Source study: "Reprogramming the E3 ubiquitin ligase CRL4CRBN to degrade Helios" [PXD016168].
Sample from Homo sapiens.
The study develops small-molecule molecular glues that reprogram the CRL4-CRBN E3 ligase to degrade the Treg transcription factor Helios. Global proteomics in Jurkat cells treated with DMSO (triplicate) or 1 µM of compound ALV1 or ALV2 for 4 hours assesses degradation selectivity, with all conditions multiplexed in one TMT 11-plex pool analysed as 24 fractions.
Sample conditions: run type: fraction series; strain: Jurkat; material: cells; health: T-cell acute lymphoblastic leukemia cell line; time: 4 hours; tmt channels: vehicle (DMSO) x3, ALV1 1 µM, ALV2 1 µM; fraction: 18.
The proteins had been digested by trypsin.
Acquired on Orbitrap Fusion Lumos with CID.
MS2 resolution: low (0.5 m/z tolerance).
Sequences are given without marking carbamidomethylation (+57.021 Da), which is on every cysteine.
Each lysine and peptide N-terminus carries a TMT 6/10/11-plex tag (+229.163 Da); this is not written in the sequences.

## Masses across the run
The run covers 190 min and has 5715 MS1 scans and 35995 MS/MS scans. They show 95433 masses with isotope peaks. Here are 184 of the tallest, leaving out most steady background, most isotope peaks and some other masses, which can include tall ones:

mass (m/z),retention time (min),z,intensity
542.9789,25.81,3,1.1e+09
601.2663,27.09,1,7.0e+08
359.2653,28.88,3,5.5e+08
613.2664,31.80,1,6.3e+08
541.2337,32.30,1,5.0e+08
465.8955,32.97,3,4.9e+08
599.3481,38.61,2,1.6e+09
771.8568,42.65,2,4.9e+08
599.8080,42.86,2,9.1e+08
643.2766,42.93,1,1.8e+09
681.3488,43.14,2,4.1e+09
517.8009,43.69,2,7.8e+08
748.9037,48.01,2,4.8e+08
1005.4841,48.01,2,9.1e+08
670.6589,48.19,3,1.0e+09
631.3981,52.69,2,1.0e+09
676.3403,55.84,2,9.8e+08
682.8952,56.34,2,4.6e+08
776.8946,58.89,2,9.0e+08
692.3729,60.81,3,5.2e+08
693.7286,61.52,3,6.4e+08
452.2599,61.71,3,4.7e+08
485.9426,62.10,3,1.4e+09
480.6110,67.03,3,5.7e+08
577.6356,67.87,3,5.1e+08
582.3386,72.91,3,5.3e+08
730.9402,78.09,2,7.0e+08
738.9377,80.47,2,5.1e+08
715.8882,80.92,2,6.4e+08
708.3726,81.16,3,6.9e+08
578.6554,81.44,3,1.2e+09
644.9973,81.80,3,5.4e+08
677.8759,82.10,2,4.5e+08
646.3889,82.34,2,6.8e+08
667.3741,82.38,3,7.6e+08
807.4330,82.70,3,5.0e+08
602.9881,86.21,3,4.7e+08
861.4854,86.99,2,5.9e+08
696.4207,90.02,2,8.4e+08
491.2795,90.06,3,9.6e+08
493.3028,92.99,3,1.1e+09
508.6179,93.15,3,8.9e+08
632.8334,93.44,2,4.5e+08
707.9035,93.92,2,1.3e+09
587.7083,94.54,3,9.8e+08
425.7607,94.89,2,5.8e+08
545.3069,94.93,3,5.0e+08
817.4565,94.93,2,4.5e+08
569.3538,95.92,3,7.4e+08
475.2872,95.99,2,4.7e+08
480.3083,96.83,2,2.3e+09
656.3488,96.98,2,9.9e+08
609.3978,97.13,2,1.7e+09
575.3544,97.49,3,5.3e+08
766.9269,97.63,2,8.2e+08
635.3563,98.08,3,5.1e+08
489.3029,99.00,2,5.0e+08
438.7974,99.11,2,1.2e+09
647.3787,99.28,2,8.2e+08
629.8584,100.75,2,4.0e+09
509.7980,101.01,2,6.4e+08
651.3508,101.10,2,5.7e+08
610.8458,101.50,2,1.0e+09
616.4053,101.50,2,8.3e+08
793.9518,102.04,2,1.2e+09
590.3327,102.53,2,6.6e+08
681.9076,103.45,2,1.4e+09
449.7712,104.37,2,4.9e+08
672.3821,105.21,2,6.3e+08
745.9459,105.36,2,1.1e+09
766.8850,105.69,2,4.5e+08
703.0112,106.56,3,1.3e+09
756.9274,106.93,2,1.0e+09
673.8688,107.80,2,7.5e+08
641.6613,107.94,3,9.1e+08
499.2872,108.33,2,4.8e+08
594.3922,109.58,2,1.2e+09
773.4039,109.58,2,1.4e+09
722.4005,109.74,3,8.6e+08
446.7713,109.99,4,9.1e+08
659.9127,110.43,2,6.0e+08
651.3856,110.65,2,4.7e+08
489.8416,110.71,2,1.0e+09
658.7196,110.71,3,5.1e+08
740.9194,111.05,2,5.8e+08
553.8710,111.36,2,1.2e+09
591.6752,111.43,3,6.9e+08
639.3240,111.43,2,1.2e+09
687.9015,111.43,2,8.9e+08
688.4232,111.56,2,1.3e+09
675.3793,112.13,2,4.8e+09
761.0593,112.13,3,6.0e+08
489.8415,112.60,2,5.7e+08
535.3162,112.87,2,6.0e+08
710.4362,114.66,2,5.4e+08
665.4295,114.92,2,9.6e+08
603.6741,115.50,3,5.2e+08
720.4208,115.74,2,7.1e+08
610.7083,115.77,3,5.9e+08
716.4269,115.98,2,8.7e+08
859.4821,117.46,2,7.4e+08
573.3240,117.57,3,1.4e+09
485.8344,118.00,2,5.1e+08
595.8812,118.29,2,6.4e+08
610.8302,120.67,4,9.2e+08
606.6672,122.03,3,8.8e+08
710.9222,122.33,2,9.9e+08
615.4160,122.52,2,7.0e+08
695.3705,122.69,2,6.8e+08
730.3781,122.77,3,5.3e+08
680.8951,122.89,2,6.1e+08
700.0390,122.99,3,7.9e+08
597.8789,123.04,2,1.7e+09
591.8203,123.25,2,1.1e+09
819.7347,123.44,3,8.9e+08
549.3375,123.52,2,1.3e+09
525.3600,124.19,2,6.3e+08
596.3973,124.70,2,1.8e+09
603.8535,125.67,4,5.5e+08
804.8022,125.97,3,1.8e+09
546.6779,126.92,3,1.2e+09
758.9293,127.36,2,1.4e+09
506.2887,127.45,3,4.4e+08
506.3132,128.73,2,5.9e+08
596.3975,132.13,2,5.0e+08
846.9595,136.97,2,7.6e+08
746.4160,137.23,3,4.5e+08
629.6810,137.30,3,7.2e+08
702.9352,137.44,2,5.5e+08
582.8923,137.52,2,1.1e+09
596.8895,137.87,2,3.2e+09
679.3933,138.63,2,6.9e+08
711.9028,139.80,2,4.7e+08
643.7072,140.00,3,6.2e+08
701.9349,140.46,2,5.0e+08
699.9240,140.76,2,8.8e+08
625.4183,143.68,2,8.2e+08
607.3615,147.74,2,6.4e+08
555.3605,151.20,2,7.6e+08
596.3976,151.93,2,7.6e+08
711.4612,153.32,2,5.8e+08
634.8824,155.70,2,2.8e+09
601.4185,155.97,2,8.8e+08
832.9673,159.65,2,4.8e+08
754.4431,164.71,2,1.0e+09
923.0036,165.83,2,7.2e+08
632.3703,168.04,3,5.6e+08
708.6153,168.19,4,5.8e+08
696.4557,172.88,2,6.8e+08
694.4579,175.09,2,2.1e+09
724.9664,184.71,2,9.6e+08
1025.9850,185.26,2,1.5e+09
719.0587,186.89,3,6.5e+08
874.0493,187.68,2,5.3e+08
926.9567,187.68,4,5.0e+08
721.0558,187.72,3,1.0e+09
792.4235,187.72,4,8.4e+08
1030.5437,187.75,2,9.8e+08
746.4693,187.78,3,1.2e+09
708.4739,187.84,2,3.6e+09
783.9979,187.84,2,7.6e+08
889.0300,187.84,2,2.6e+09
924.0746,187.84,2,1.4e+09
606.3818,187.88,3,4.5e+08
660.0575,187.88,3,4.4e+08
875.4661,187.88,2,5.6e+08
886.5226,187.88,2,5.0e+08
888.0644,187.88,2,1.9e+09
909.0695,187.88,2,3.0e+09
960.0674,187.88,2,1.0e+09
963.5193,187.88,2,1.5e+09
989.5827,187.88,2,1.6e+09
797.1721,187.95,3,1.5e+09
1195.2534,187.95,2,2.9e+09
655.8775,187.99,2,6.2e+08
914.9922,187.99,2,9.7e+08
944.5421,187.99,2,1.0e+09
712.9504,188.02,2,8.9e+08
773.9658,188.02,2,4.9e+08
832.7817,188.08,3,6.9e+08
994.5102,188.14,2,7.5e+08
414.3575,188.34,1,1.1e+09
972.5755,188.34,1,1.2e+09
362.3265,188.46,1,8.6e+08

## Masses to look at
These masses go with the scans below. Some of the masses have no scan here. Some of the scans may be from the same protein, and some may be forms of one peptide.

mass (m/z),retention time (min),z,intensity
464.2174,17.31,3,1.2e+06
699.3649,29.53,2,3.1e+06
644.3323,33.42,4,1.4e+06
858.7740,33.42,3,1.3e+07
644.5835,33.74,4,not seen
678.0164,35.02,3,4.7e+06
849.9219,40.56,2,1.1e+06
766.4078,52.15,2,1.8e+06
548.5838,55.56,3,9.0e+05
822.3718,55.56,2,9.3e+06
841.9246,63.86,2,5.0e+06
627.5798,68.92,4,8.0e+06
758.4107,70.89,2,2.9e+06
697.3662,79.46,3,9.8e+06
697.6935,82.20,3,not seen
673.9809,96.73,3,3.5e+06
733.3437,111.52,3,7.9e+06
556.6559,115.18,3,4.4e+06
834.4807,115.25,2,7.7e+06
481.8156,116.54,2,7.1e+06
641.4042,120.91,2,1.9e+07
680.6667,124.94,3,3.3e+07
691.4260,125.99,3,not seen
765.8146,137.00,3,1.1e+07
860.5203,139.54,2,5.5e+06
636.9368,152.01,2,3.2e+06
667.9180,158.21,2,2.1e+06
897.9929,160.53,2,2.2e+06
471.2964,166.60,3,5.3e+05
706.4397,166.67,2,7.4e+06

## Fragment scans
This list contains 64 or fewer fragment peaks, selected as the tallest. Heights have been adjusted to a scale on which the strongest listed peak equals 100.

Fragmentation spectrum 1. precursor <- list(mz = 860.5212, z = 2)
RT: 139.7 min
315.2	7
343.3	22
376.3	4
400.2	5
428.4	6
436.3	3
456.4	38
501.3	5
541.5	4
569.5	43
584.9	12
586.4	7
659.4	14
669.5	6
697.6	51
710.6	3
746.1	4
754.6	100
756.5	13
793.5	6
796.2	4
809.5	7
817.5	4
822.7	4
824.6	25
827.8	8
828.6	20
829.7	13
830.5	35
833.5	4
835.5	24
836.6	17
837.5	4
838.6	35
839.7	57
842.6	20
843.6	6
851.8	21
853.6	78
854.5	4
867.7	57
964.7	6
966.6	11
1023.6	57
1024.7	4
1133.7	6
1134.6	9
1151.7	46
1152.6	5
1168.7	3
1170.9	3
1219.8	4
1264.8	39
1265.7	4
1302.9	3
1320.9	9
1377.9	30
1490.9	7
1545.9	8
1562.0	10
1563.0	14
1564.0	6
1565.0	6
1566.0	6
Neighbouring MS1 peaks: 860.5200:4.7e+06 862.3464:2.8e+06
Labelled peaks: y3 +PQR at 400.2; y4 +T at 501.3; y6 +GT at 659.4; y7 +P at 756.5; y8 +P at 853.6; y9 +L at 966.6; y10 +G at 1023.6; y11 +Q at 1151.7; y12 +L at 1264.8; y13 +L at 1377.9; b1 +L at 343.3; b2 +L at 456.4; b3 +L at 569.5; b4 +Q at 697.6; b5 +G at 754.6; b6 +L at 867.7; b7 +P at 964.7; b10 +PGT at 1219.8; b11 +T at 1320.9; b13 +PQ at 1545.9; y8-H2O at 835.5; y11-H2O at 1133.7; y11-NH3 at 1134.6; b11-H2O at 1302.9; a1 at 315.2; a2 at 428.4; a3 at 541.5; a4 at 669.5; a6 at 839.7; precursor-H2O^2 at 851.8; y8+i at 854.5; y10+i at 1024.7; y11+i at 1152.6; y12+i at 1265.7
Best hit: LLLQGLPPGTTPQR (prob. 99%)

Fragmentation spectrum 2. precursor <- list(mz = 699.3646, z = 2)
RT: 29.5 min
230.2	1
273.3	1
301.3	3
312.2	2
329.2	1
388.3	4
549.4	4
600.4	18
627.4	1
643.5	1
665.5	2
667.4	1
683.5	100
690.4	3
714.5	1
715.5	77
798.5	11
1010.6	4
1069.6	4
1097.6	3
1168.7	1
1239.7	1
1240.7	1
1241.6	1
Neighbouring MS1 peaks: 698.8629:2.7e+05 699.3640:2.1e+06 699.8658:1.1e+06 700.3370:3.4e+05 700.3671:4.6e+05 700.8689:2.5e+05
Labelled peaks: y7 at 683.5; y8 +D at 798.5; y10 +PD at 1010.6; y11 +S at 1097.6; y11^2 at 549.4; b1 +A at 301.3; b2 +S at 388.3; b4 +PD at 600.4; b5 +D at 715.5; b9 at 1069.6; precursor-H2O^2 at 690.4
Best hit: ASPDDPSGLPGR (prob. 90%)

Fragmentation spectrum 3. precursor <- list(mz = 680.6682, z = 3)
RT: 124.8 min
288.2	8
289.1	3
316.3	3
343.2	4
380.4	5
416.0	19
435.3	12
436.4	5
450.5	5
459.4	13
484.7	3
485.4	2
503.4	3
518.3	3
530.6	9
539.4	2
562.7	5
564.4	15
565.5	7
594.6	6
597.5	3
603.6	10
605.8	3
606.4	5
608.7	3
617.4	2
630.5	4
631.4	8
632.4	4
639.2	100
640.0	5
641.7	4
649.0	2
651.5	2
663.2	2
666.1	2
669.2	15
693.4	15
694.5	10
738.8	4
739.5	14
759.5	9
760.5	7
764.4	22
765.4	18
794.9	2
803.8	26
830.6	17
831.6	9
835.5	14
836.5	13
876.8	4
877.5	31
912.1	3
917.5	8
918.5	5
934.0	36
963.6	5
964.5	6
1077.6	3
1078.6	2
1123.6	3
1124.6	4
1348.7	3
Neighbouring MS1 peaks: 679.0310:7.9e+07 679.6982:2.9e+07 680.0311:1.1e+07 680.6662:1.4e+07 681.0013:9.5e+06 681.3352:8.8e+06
Labelled peaks: y2 +LR at 288.2; y3 +F at 435.3; y4 +E at 564.4; y5 +E at 693.4; y6 +A at 764.4; y7 +A at 835.5; y8 +Q at 963.6; y9 +C at 1123.6; y10^2 +S at 605.8; b1 +L at 343.2; b2 +C at 503.4; b4 +GA at 631.4; b5 +Q at 759.5; b6 +A at 830.6; b6^2 at 416.0; b7 +S at 917.5; b7^2 at 459.4; b8 +C at 1077.6; b8^2 at 539.4; b9^2 +Q at 603.6; b10^2 +A at 639.2; b13^2 +AEE at 803.8; b2-H2O at 485.4; b8-H2O^2 at 530.6; y4+i at 565.5; b6+i at 831.6; b7+i at 918.5; b8+i at 1078.6
Best hit: LCGAQASCQAAEEFLR (prob. 99%)

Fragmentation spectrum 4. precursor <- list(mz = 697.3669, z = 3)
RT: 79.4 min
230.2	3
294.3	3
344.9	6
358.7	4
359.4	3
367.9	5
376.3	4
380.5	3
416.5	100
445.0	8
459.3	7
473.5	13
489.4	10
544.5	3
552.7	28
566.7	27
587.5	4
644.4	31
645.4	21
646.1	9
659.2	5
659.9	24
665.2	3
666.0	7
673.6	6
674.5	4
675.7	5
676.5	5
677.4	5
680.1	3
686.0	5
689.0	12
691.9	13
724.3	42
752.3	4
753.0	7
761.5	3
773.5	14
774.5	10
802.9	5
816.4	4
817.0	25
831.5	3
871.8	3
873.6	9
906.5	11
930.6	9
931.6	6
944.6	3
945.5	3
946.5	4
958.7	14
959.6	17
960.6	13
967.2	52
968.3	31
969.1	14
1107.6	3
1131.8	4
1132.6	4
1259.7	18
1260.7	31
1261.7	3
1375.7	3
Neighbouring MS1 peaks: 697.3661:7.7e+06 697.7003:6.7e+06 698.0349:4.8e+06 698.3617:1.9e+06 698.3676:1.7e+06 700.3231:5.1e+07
Labelled peaks: y4 at 459.3; y4^2 at 230.2; y6 +GQ at 644.4; y7 +E at 773.5; y8 +W at 959.6; y11 +GGW at 1259.7; b3 +KED at 831.5; b3^2 at 416.5; b4^2 +G at 445.0; b5 +G at 945.5; b5^2 at 473.5; b6 +W at 1131.8; b6^2 at 566.7; b8^2 +WE at 724.3; b13^2 at 958.7; y8+i at 960.6
Best hit: KEDGGWWEGQINGR (prob. 99%)

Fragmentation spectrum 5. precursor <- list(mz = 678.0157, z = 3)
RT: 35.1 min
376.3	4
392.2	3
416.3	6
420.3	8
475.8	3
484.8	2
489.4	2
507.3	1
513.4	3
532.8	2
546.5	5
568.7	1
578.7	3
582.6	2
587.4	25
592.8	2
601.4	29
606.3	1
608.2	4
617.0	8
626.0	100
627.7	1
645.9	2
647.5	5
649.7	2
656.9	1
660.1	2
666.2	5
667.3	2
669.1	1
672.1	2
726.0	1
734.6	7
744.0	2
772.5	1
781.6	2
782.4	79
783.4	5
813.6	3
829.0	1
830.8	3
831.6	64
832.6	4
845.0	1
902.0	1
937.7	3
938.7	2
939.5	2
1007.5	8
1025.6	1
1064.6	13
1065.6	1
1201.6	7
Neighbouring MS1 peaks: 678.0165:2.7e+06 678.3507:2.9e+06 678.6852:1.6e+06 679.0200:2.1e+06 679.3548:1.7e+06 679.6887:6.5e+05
Labelled peaks: y1 +K at 376.3; y3 +GL at 546.5; y4 +T at 647.5; y5 +S at 734.6; y6 +P at 831.6; y6^2 at 416.3; y8 +GH at 1025.6; y8^2 at 513.4; y10^2 +PQ at 626.0; b4 at 782.4; b6 +PQ at 1007.5; b7 +G at 1064.6; b7^2 at 532.8; b8 +H at 1201.6; b8^2 at 601.4; y6-H2O at 813.6; y10-H2O^2 at 617.0; precursor-H2O^3 at 672.1; b4+i at 783.4; y6+i at 832.6; b7+i at 1065.6
Best hit: NYCDPQGHPSTGLK (prob. 99%)

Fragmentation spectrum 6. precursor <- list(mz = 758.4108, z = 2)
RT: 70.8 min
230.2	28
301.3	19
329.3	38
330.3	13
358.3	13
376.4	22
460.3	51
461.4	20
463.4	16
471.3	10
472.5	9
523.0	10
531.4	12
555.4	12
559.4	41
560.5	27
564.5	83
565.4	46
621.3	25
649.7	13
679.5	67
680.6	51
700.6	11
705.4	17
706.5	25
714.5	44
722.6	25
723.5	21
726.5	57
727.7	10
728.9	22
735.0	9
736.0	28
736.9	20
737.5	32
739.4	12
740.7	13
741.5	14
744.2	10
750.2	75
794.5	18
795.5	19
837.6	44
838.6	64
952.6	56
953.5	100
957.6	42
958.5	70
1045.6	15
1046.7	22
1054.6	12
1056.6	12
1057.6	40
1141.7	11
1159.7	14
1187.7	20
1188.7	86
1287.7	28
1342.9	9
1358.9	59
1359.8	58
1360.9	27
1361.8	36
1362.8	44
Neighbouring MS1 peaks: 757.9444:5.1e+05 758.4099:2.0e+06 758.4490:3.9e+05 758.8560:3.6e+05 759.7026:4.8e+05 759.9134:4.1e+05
Labelled peaks: y1 +K at 376.4; y2 +S at 463.4; y3 +T at 564.5; y4 +D at 679.5; y5 +D at 794.5; y6 +Y at 957.6; y7 +V at 1056.6; y8 +M at 1187.7; b1 +V at 329.3; b2 +M at 460.3; b3 +V at 559.4; b5 +YD at 837.6; b6 +D at 952.6; y1-H2O at 358.3; a1 at 301.3; a3 at 531.4; b2+i at 461.4
Best hit: VMVYDDTSK (prob. 99%)

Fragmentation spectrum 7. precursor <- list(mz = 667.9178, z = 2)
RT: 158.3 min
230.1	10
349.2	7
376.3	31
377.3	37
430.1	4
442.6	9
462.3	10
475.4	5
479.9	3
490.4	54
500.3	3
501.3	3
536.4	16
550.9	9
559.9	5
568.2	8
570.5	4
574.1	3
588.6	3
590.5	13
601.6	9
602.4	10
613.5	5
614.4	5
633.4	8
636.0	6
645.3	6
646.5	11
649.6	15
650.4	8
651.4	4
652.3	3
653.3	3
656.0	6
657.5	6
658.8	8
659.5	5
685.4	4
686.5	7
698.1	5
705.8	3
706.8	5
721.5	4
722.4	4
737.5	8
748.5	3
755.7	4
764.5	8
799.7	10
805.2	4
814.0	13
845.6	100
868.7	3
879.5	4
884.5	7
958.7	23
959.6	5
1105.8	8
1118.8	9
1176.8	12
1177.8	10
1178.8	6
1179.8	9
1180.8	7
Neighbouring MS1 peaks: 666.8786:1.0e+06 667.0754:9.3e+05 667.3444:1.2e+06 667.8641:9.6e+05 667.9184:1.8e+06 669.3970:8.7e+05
Labelled peaks: y1 +K at 376.3; y2 +C at 536.4; y3 +I at 649.6; y4 +V at 748.5; y5 +P at 845.6; y6 +L at 958.7; y6^2 at 479.9; b1 +F at 377.3; b2 +L at 490.4; b4 +PV at 686.5; b5 +I at 799.7; a1 at 349.2; a2 at 462.3
Best hit: FLPVICK (prob. 99%)

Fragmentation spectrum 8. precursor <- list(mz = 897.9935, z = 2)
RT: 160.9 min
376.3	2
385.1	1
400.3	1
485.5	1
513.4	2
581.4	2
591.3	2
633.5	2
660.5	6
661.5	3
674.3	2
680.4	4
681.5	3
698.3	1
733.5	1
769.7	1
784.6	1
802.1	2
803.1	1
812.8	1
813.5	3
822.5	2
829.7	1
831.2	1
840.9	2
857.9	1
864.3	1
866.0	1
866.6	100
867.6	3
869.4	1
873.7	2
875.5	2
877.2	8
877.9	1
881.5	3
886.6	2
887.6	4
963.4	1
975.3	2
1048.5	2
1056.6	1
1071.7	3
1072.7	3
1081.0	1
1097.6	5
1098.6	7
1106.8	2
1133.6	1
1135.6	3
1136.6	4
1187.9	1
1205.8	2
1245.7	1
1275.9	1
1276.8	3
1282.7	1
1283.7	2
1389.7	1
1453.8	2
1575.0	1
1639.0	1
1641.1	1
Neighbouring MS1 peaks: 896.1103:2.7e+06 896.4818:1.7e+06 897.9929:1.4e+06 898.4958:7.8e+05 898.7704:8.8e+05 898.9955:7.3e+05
Labelled peaks: y10 at 1135.6; b3 +LGL at 513.4; b4 +F at 660.5; b4+i at 661.5
Best hit: LGLFPANYVAPM(+15.99)TR (prob. 90%)

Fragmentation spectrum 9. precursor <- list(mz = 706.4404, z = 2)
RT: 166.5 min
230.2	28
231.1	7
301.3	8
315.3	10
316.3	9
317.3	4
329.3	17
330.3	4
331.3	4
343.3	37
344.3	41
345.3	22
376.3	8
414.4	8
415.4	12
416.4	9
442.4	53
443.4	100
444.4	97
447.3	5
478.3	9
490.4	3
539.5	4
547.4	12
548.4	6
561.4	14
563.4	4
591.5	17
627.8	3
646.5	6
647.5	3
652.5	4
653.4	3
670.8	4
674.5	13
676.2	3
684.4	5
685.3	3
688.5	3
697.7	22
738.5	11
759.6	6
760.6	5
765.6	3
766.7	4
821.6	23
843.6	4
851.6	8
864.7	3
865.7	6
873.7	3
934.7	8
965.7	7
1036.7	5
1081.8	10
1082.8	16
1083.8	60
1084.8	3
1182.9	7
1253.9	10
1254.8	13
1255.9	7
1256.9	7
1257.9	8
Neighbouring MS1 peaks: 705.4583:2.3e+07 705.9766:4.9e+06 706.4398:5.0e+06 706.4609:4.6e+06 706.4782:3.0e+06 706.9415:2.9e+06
Labelled peaks: y1 +K at 376.3; y2 +A at 447.3; y3 +N at 561.4; y4 +L at 674.5; y5 +F at 821.6; y6 +I at 934.7; y7 +F at 1081.8; b1 +T at 331.3; b2 +F at 478.3; b3 +I at 591.5; b4 +F at 738.5; b5 +L at 851.6; b6 +N at 965.7; b7 +A at 1036.7; a3 at 563.4; precursor-H2O^2 at 697.7
Best hit: TFIFLNAK (prob. 99%)

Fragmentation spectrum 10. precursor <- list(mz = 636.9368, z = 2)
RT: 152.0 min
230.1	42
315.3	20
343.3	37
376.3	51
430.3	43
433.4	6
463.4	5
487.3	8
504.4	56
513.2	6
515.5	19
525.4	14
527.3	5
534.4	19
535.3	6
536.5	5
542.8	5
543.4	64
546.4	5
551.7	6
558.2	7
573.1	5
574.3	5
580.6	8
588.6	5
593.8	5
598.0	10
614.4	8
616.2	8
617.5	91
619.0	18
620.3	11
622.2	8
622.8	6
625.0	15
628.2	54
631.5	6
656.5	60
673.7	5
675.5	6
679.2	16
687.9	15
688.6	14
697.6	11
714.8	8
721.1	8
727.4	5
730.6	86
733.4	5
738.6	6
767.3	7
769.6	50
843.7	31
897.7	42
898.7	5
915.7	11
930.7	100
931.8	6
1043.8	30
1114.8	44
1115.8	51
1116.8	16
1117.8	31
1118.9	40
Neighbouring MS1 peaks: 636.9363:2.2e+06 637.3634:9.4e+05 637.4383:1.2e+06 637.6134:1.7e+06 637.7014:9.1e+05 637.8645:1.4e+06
Labelled peaks: y1 +K at 376.3; y2 +Q at 504.4; y3 +L at 617.5; y4 +I at 730.6; y5 +I at 843.7; y6 +S at 930.7; b1 +L at 343.3; b2 +S at 430.3; b3 +I at 543.4; b4 +I at 656.5; b5 +L at 769.6; b6 +Q at 897.7; y2-NH3 at 487.3; b3-H2O at 525.4; a1 at 315.3; a3 at 515.5; precursor-H2O^2 at 628.2; b6+i at 898.7; y6+i at 931.8
Best hit: LSIILQK (prob. 99%)

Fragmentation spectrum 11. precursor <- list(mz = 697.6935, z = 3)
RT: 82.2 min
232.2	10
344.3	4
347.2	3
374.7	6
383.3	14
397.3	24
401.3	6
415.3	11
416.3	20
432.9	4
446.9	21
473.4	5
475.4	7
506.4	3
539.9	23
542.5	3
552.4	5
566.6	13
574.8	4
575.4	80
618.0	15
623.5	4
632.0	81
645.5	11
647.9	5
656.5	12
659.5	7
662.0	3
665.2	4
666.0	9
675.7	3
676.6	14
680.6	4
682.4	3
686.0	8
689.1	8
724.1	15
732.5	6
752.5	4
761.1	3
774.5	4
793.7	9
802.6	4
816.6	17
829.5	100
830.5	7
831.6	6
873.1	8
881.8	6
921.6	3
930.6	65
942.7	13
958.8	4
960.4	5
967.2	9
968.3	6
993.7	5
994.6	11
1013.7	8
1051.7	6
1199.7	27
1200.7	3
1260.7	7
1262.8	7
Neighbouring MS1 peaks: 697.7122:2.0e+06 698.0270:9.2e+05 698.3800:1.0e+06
Compared with scan 4, the neutral mass is about 0.98 Da heavier. Shared peaks include that scan's b3^2, b5^2, b6^2 and b8^2.
Labelled peaks: y2 +GR at 232.2; y3 +N(+0.98) at 347.2; y6 +GQI at 645.5; y7 +E at 774.5; y8 +W at 960.4; y11 +GGW at 1260.7; b3^2 +KED at 416.3; b5^2 +GG at 473.4; b6^2 +W at 566.6; b7^2 +W at 659.5; b8^2 +E at 724.1; b9^2 +G at 752.5; b10^2 +Q at 816.6; b11^2 +I at 873.1; b12^2 +N(+0.98) at 930.6
Best hit: KEDGGWWEGQIN(+0.98)GR (prob. 99%)

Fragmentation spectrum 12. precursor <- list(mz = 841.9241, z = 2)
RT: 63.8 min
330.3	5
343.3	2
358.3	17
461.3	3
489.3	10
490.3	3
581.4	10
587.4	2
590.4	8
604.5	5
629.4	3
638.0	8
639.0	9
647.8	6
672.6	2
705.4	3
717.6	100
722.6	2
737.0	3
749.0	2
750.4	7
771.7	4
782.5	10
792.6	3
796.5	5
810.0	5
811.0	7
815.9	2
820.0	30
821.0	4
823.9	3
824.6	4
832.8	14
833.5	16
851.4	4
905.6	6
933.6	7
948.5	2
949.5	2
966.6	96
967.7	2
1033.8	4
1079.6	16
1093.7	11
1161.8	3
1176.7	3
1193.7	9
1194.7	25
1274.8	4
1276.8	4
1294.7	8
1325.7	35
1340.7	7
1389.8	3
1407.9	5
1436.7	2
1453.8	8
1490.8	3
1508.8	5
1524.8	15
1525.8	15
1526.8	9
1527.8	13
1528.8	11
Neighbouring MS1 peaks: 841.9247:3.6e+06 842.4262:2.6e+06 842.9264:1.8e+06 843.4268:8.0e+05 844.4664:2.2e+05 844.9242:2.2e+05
Labelled peaks: y5 at 604.5; y6 +I at 717.6; y8 +TD at 933.6; y9 +C at 1093.7; y10 +T at 1194.7; y11 +M at 1325.7; b1 +Q at 358.3; b2 +M at 489.3; b3 +T at 590.4; b4 +C at 750.4; b5 +T at 851.4; b6 +D at 966.6; b7 +I at 1079.6; b8 +N at 1193.7; b9 +T at 1294.7; b10 +L at 1407.9; b11 +T at 1508.8; y5-NH3 at 587.4; b5-H2O at 833.5; b6-H2O at 948.5; b9-H2O at 1276.8; b10-H2O at 1389.8; b11-H2O at 1490.8; a1 at 330.3; a4 at 722.6; precursor-H2O^2 at 832.8; b6+i at 967.7
Best hit: QMTCTDINTLTR (prob. 99%)

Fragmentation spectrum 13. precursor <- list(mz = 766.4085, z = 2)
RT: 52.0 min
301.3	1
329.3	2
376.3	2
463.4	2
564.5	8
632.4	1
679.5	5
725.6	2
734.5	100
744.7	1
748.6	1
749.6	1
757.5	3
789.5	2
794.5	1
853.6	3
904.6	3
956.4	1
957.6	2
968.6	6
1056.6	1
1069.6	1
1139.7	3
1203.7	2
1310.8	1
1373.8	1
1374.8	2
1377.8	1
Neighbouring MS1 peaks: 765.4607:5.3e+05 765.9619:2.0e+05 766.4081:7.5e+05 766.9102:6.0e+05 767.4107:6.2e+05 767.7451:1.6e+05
Compared with scan 6, this peptide measures about 16.00 Da heavier. The peaks in common include scan 6's b1, y2, y3, y4 and y6. Moved by the same mass: that scan's b5 to 853.6, b6 to 968.6.
Labelled peaks: y2 +SK at 463.4; y3 +T at 564.5; y4 +D at 679.5; y6 +YD at 957.6; b1 +V at 329.3; b5 at 853.6; b6 +D at 968.6; b7 +T at 1069.6; b8-NH3 at 1139.7; precursor-H2O^2 at 757.5
Best hit: VM(+15.99)VYDDTSK (prob. 99%)

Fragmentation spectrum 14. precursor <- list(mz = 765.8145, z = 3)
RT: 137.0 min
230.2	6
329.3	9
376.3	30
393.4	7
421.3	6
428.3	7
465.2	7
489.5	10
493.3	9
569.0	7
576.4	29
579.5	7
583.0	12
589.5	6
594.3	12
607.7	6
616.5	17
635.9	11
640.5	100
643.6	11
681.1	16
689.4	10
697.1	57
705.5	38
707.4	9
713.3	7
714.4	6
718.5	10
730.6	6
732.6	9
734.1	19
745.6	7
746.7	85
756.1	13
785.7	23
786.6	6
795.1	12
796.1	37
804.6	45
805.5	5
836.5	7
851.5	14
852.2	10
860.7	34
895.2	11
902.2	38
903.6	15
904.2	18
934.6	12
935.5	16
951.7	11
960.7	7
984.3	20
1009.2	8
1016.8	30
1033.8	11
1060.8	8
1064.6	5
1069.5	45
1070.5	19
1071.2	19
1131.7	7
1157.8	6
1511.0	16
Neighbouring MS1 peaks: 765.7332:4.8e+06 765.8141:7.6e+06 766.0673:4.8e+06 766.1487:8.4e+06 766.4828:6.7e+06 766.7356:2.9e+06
Labelled peaks: y1 +K at 376.3; y2 +L at 489.5; y3 +S at 576.4; y4 +E at 705.5; y5 +V at 804.6; y6 +V at 903.6; y7 +L at 1016.8; y8 +D at 1131.7; y11^2 +PGQ at 707.4; y12 +P at 1511.0; y12^2 at 756.1; y13^2 +K at 934.6; y14^2 +V at 984.3; b1 +V at 329.3; b2 +V at 428.3; b3 +K at 785.7; b3^2 at 393.4; b7^2 at 583.0; b8^2 +D at 640.5; b9^2 +L at 697.1; b10^2 +V at 746.7; b11^2 +V at 796.1; b12^2 +E at 860.7; b13^2 +S at 904.2; b14^2 +L at 960.7; b12-H2O^2 at 851.5; b13-H2O^2 at 895.2; a5 or b14-H2O^2 at 951.7; y5+i at 805.5
Best hit: VVKPPGQDLVVESLK (prob. 99%)

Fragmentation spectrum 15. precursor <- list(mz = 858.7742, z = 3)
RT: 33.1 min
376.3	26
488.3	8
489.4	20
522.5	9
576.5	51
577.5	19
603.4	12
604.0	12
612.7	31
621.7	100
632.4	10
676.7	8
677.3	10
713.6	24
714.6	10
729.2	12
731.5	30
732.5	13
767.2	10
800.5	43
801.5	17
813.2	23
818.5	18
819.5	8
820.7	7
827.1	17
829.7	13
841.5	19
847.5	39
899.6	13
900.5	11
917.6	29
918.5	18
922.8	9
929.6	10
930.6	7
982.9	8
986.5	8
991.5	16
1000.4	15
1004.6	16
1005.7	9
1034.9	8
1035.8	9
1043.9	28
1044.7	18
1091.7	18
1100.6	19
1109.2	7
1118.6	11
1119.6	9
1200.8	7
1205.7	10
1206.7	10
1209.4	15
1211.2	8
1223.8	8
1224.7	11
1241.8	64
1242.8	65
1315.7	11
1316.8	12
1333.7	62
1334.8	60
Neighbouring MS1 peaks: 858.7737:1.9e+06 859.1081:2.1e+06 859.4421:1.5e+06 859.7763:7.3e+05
Labelled peaks: y1 +K at 376.3; y2 +I at 489.4; y3 +S at 576.5; y4 +H at 713.6; y5 +S at 800.5; y6 +E at 929.6; y7^2 +N at 522.5; y9 +PT at 1241.8; y9^2 at 621.7; y11^2 +SQ at 729.2; y13^2 +SN at 829.7; b2 +EE at 488.3; b4 +SG at 632.4; b5 +V at 731.5; b6 +S at 818.5; b7 +V at 917.6; b8 +S at 1004.6; b9 +N at 1118.6; b10 +S at 1205.7; b10^2 at 603.4; b11 +Q at 1333.7; y9-H2O at 1223.8; y9-NH3 at 1224.7; b7-H2O at 899.6; b8-H2O at 986.5; b11-H2O at 1315.7; y15^2 or b16-H2O^2 at 922.8; b17^2 or y17^2 at 1000.4; y3+i at 577.5; y4+i at 714.6; b5+i at 732.5; y5+i at 801.5; b6+i at 819.5; b7+i at 918.5; y6+i at 930.6; b8+i at 1005.7; b9+i at 1119.6; b11+i at 1334.8
Best hit: EESGVSVSNSQPTNESHSIK (prob. 99%)

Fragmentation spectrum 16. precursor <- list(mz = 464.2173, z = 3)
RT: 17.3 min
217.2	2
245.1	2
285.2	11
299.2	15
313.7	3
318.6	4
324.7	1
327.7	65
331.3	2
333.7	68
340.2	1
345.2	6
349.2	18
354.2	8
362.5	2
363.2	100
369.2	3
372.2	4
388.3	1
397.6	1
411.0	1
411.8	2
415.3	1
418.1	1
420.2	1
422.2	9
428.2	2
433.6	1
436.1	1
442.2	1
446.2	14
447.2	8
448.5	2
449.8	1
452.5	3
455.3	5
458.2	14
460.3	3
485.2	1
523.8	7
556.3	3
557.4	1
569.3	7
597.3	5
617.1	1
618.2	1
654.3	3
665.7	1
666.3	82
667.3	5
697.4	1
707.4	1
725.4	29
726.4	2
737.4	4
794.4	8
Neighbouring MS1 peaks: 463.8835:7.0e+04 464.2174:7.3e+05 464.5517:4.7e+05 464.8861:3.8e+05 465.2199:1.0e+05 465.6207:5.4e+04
Labelled peaks: y3 +SCR at 422.2; y4^2 +F at 285.2; y5 +P at 666.3; y5^2 at 333.7; y6 +A at 737.4; y6^2 at 369.2; y7 +G at 794.4; y9^2 +DH at 523.8; b1 +D at 345.2; b2 +D at 460.3; b3 +H at 597.3; b3^2 at 299.2; b4 +G at 654.3; b4^2 at 327.7; b5 +A at 725.4; b5^2 at 363.2; b6^2 +P at 411.8; b5-H2O^2 at 354.2; y5+i at 667.3; b5+i at 726.4
Best hit: DDHGAPFSCR (prob. 99%)

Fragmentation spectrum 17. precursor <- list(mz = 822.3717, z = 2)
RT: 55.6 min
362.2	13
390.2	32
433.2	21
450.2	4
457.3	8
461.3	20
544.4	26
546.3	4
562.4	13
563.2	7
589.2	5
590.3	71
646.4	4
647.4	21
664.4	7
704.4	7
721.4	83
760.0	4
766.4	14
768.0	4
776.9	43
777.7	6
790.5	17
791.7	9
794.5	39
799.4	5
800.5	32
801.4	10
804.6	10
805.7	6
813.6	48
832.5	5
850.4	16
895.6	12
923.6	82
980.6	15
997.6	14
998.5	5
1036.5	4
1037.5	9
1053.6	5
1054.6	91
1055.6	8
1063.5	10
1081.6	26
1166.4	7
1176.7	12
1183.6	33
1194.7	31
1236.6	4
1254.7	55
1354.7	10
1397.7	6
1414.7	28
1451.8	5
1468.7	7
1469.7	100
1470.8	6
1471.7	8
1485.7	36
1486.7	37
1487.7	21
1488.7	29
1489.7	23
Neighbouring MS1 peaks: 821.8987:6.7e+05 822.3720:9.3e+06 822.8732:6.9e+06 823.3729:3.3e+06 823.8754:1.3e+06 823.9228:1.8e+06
Labelled peaks: y3 +CDR at 450.2; y5 +TL at 664.4; y6 +G at 721.4; y7 +E at 850.4; y8 +F at 997.6; y9 +G at 1054.6; y10 +E at 1183.6; y11 +A at 1254.7; b1 +C at 390.2; b2 +A at 461.3; b3 +E at 590.3; b4 +G at 647.4; b5 +F at 794.5; b6 +E at 923.6; b7 +G at 980.6; b8 +T at 1081.6; b9 +L at 1194.7; b10 +C at 1354.7; b11 +D at 1469.7; y4-NH3 at 546.3; y5-H2O at 646.4; y6-NH3 at 704.4; y7-H2O at 832.5; y9-H2O at 1036.5; y9-NH3 at 1037.5; y11-H2O at 1236.6; b8-H2O at 1063.5; b9-H2O at 1176.7; b11-H2O at 1451.8; a1 at 362.2; a3 at 562.4; a5 at 766.4; a8 at 1053.6; y3-NH3 or a2 at 433.2; precursor-H2O^2 at 813.6; y8+i at 998.5; y9+i at 1055.6; b11+i at 1470.8
Best hit: CAEGFEGTLCDR (prob. 99%)

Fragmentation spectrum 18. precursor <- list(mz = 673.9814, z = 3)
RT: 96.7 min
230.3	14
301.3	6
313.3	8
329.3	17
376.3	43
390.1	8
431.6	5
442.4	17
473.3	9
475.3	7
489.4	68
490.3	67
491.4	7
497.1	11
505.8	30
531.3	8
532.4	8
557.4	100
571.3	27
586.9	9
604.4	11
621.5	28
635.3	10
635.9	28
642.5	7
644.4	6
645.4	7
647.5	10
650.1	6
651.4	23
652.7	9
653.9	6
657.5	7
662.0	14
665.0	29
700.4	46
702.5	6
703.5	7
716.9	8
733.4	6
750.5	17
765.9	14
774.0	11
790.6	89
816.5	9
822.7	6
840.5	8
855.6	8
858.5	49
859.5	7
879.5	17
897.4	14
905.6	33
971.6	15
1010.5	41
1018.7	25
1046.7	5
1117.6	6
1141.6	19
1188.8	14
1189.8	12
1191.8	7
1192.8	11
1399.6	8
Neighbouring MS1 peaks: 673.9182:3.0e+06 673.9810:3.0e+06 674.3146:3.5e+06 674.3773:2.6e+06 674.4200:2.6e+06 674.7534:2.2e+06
Labelled peaks: no ion series assigned
Best hit: unassigned

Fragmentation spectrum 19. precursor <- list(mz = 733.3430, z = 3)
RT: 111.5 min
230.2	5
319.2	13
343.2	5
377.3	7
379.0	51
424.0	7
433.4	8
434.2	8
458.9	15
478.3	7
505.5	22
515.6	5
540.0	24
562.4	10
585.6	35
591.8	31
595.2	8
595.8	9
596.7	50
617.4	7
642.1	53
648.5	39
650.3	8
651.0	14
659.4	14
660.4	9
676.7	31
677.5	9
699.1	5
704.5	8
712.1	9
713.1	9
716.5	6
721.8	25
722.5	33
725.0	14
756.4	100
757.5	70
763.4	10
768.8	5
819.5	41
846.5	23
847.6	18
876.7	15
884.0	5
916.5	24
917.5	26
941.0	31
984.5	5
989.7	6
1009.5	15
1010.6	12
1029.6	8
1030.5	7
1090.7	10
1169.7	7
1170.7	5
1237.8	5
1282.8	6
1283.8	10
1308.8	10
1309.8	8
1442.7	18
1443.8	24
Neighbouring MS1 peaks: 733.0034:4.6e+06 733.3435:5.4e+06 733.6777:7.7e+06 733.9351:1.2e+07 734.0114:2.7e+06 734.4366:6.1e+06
Labelled peaks: y3 +SGR at 319.2; y5 +GW at 562.4; y6 +P at 659.4; y7 +P at 756.4; y7^2 at 379.0; y8 +C at 916.5; y8^2 at 458.9; y9 +L at 1029.6; y9^2 at 515.6; y10^2 +C at 595.2; y11^2 +Y at 676.7; b3 +CVQ at 617.4; b6 +TGA at 846.5; b6^2 at 424.0; b7 +Y at 1009.5; b8 +C at 1169.7; b8^2 at 585.6; b9 +L at 1282.8; b9^2 at 642.1; b10 +C at 1442.7; b10^2 at 721.8; b7^2 or y4 at 505.5; b7+i at 1010.6; b8+i at 1170.7
Best hit: CVQTGAYCLCPPGWSGR (prob. 99%)

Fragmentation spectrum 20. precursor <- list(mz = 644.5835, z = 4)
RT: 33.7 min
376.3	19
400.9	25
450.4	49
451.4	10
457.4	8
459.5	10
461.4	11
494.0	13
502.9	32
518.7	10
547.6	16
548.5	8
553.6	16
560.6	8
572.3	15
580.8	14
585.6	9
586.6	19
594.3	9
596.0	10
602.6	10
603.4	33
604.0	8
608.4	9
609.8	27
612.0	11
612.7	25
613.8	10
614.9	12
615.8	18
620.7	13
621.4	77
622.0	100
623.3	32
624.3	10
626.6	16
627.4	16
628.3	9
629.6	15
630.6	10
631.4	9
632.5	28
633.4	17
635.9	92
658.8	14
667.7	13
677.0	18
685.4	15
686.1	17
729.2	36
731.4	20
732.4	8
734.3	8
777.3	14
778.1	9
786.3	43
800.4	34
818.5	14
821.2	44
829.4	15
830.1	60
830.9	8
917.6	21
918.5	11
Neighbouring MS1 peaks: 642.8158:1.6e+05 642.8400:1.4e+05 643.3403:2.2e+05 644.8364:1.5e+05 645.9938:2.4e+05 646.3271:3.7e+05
Labelled peaks: y1 +K at 376.3; y5 at 800.4; y9^2 at 621.4; y10^2 +Q at 685.4; y10^3 at 457.4; y11^2 +S at 729.2; y12^2 +N at 786.3; y13^2 +S at 829.4; b4 at 632.5; b5 +V at 731.4; b6 +S at 818.5; b7 +V at 917.6; b10^2 +SNS at 603.4; b11^2 or y17^3 at 667.7; b5+i at 732.4; b7+i at 918.5
Best hit: EESGVSVSNSQPTNESHSIK selected as M+1 (prob. 98%)

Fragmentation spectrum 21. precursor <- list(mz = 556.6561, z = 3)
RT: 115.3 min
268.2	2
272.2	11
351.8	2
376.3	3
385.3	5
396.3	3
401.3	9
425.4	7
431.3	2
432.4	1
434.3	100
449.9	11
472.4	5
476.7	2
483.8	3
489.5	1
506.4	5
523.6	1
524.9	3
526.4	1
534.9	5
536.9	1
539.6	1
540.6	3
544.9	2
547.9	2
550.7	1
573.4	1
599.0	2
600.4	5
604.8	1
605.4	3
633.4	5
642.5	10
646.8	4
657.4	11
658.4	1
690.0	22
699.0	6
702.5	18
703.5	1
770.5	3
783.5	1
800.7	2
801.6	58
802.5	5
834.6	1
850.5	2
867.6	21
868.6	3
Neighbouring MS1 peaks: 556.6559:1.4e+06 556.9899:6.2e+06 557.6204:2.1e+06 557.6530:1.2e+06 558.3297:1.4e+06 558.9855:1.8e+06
Labelled peaks: y2 +PR at 272.2; y3 +I at 385.3; y4 +S at 472.4; y5 +Q at 600.4; y6 +G at 657.4; y7 +L at 770.5; y8 +P at 867.6; y8^2 at 434.3; y9^2 +V at 483.8; b4 at 702.5; b5 +V at 801.6; b5^2 at 401.3; b6^2 +P at 449.9; b7^2 +L at 506.4; b8^2 +G at 534.9; b9^2 +Q at 599.0; b10^2 +S at 642.5; b11^2 +I at 699.0; y8-H2O^2 at 425.4; b10-H2O^2 at 633.4; b11-H2O^2 at 690.0; y6+i at 658.4; b4+i at 703.5; b5+i at 802.5; y8+i at 868.6
Best hit: LTEEVPLGQSIPR (prob. 99%)

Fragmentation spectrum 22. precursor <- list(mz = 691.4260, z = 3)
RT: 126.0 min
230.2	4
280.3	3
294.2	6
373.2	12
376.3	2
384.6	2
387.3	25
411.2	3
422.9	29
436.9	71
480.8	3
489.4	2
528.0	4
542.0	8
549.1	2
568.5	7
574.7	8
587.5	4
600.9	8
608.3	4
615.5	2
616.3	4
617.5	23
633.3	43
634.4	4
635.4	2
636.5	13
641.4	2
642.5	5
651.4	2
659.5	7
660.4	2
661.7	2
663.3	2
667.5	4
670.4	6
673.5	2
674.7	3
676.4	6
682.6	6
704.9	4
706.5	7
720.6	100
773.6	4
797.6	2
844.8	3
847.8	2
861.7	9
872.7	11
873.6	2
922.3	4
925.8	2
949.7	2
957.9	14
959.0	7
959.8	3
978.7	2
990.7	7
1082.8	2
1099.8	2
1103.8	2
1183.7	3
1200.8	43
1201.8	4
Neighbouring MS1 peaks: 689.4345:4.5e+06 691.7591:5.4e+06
Labelled peaks: y6 at 633.3; y7 +K at 990.7; y8 +I at 1103.8; y9 +P at 1200.8; y9^2 at 600.9; b1 +K at 587.5; b2 +W at 773.6; b2^2 at 387.3; b3 +V at 872.7; b3^2 at 436.9; b5 +PI at 1082.8; b5^2 at 542.0; b6^2 +K at 720.6; b9^2 +PGQ at 861.7; b10^2 +Q at 925.8; b10^3 at 617.5; b11^3 +G at 636.5; a3 at 844.8; y6+i at 634.4; b3+i at 873.6; y9+i at 1201.8
Best hit: KWVPIKPGQQGF (prob. 99%)

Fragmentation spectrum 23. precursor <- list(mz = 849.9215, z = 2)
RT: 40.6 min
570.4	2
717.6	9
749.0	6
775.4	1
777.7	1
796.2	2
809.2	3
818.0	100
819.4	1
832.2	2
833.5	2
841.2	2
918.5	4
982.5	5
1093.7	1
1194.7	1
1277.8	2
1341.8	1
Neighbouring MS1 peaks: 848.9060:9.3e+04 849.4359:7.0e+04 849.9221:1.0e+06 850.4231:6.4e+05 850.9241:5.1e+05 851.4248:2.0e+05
Against scan 12, this peptide measures about 15.99 Da heavier. The peaks in common include that scan's y6, y9 and y10. Moved by the same mass: scan 12's b6 to 982.5.
Labelled peaks: y6 at 717.6; y9 +CTD at 1093.7; y10 +T at 1194.7; b6 at 982.5; precursor-H2O^2 at 841.2
Best hit: QM(+15.99)TCTDINTLTR (prob. 90%)

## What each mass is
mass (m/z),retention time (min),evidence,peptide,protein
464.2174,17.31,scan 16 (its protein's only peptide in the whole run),DDHGAPFSCR,ICAM3 (rests on one peptide)
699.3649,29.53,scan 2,ASPDDPSGLPGR,PARP10
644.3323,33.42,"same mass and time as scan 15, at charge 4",EESGVSVSNSQPTNESHSIK,SLC29A1
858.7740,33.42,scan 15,EESGVSVSNSQPTNESHSIK,SLC29A1
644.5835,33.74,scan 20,EESGVSVSNSQPTNESHSIK selected as M+1,SLC29A1
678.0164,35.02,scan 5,NYCDPQGHPSTGLK,NBN
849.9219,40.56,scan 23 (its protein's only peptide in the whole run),QM(+15.99)TCTDINTLTR,ODF2 (rests on one peptide)
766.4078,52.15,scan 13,VM(+15.99)VYDDTSK,EVL
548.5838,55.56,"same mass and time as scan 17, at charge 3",CAEGFEGTLCDR,NOTCH3
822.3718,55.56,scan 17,CAEGFEGTLCDR,NOTCH3
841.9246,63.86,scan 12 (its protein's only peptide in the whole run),QMTCTDINTLTR,ODF2 (rests on one peptide)
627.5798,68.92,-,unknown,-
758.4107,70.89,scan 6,VMVYDDTSK,EVL
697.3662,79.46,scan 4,KEDGGWWEGQINGR,SH3KBP1
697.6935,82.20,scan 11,KEDGGWWEGQIN(+0.98)GR,SH3KBP1
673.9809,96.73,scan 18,unknown,-
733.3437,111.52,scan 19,CVQTGAYCLCPPGWSGR,NOTCH3
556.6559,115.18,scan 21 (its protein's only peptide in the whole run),LTEEVPLGQSIPR,RNF31 (rests on one peptide)
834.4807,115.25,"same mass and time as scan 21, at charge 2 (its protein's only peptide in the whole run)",LTEEVPLGQSIPR,RNF31 (rests on one peptide)
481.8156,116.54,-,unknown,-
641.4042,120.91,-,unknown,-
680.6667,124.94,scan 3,LCGAQASCQAAEEFLR,PARP10
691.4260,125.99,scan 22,KWVPIKPGQQGF,EVL
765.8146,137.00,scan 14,VVKPPGQDLVVESLK,CCDC138
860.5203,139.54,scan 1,LLLQGLPPGTTPQR,PARP10
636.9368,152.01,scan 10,LSIILQK,CCDC138
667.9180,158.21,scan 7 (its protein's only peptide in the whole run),FLPVICK,NFATC4 (rests on one peptide)
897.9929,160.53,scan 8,LGLFPANYVAPM(+15.99)TR,GRAP2
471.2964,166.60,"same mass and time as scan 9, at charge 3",TFIFLNAK,NBN
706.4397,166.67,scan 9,TFIFLNAK,NBN

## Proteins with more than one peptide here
- Scans 1, 2 and 3: 3 peptides of Protein mono-ADP-ribosyltransferase PARP10 (PARP10, Q53GL7). These scans cover residues 91-104, 487-502 and 1010-1021 of its 1025 residues.
- Scans 5 and 9: 2 peptides of Nibrin (NBN, O60934). These scans cover residues 226-233 and 321-334 of its 754 residues.
- Scans 6, 13 and 22: 2 peptides of Ena/VASP-like protein (EVL, Q9UI08). These scans cover residues 13-33 of its 416 residues.
- Scans 10 and 14: 2 peptides of Coiled-coil domain-containing protein 138 (CCDC138, Q96M89). These scans cover residues 5-19 and 600-606 of its 665 residues.
- Scans 17 and 19: 2 peptides of Neurogenic locus notch homolog protein 3 (NOTCH3, Q9UM47). These scans cover residues 533-544 and 1015-1031 of its 2321 residues.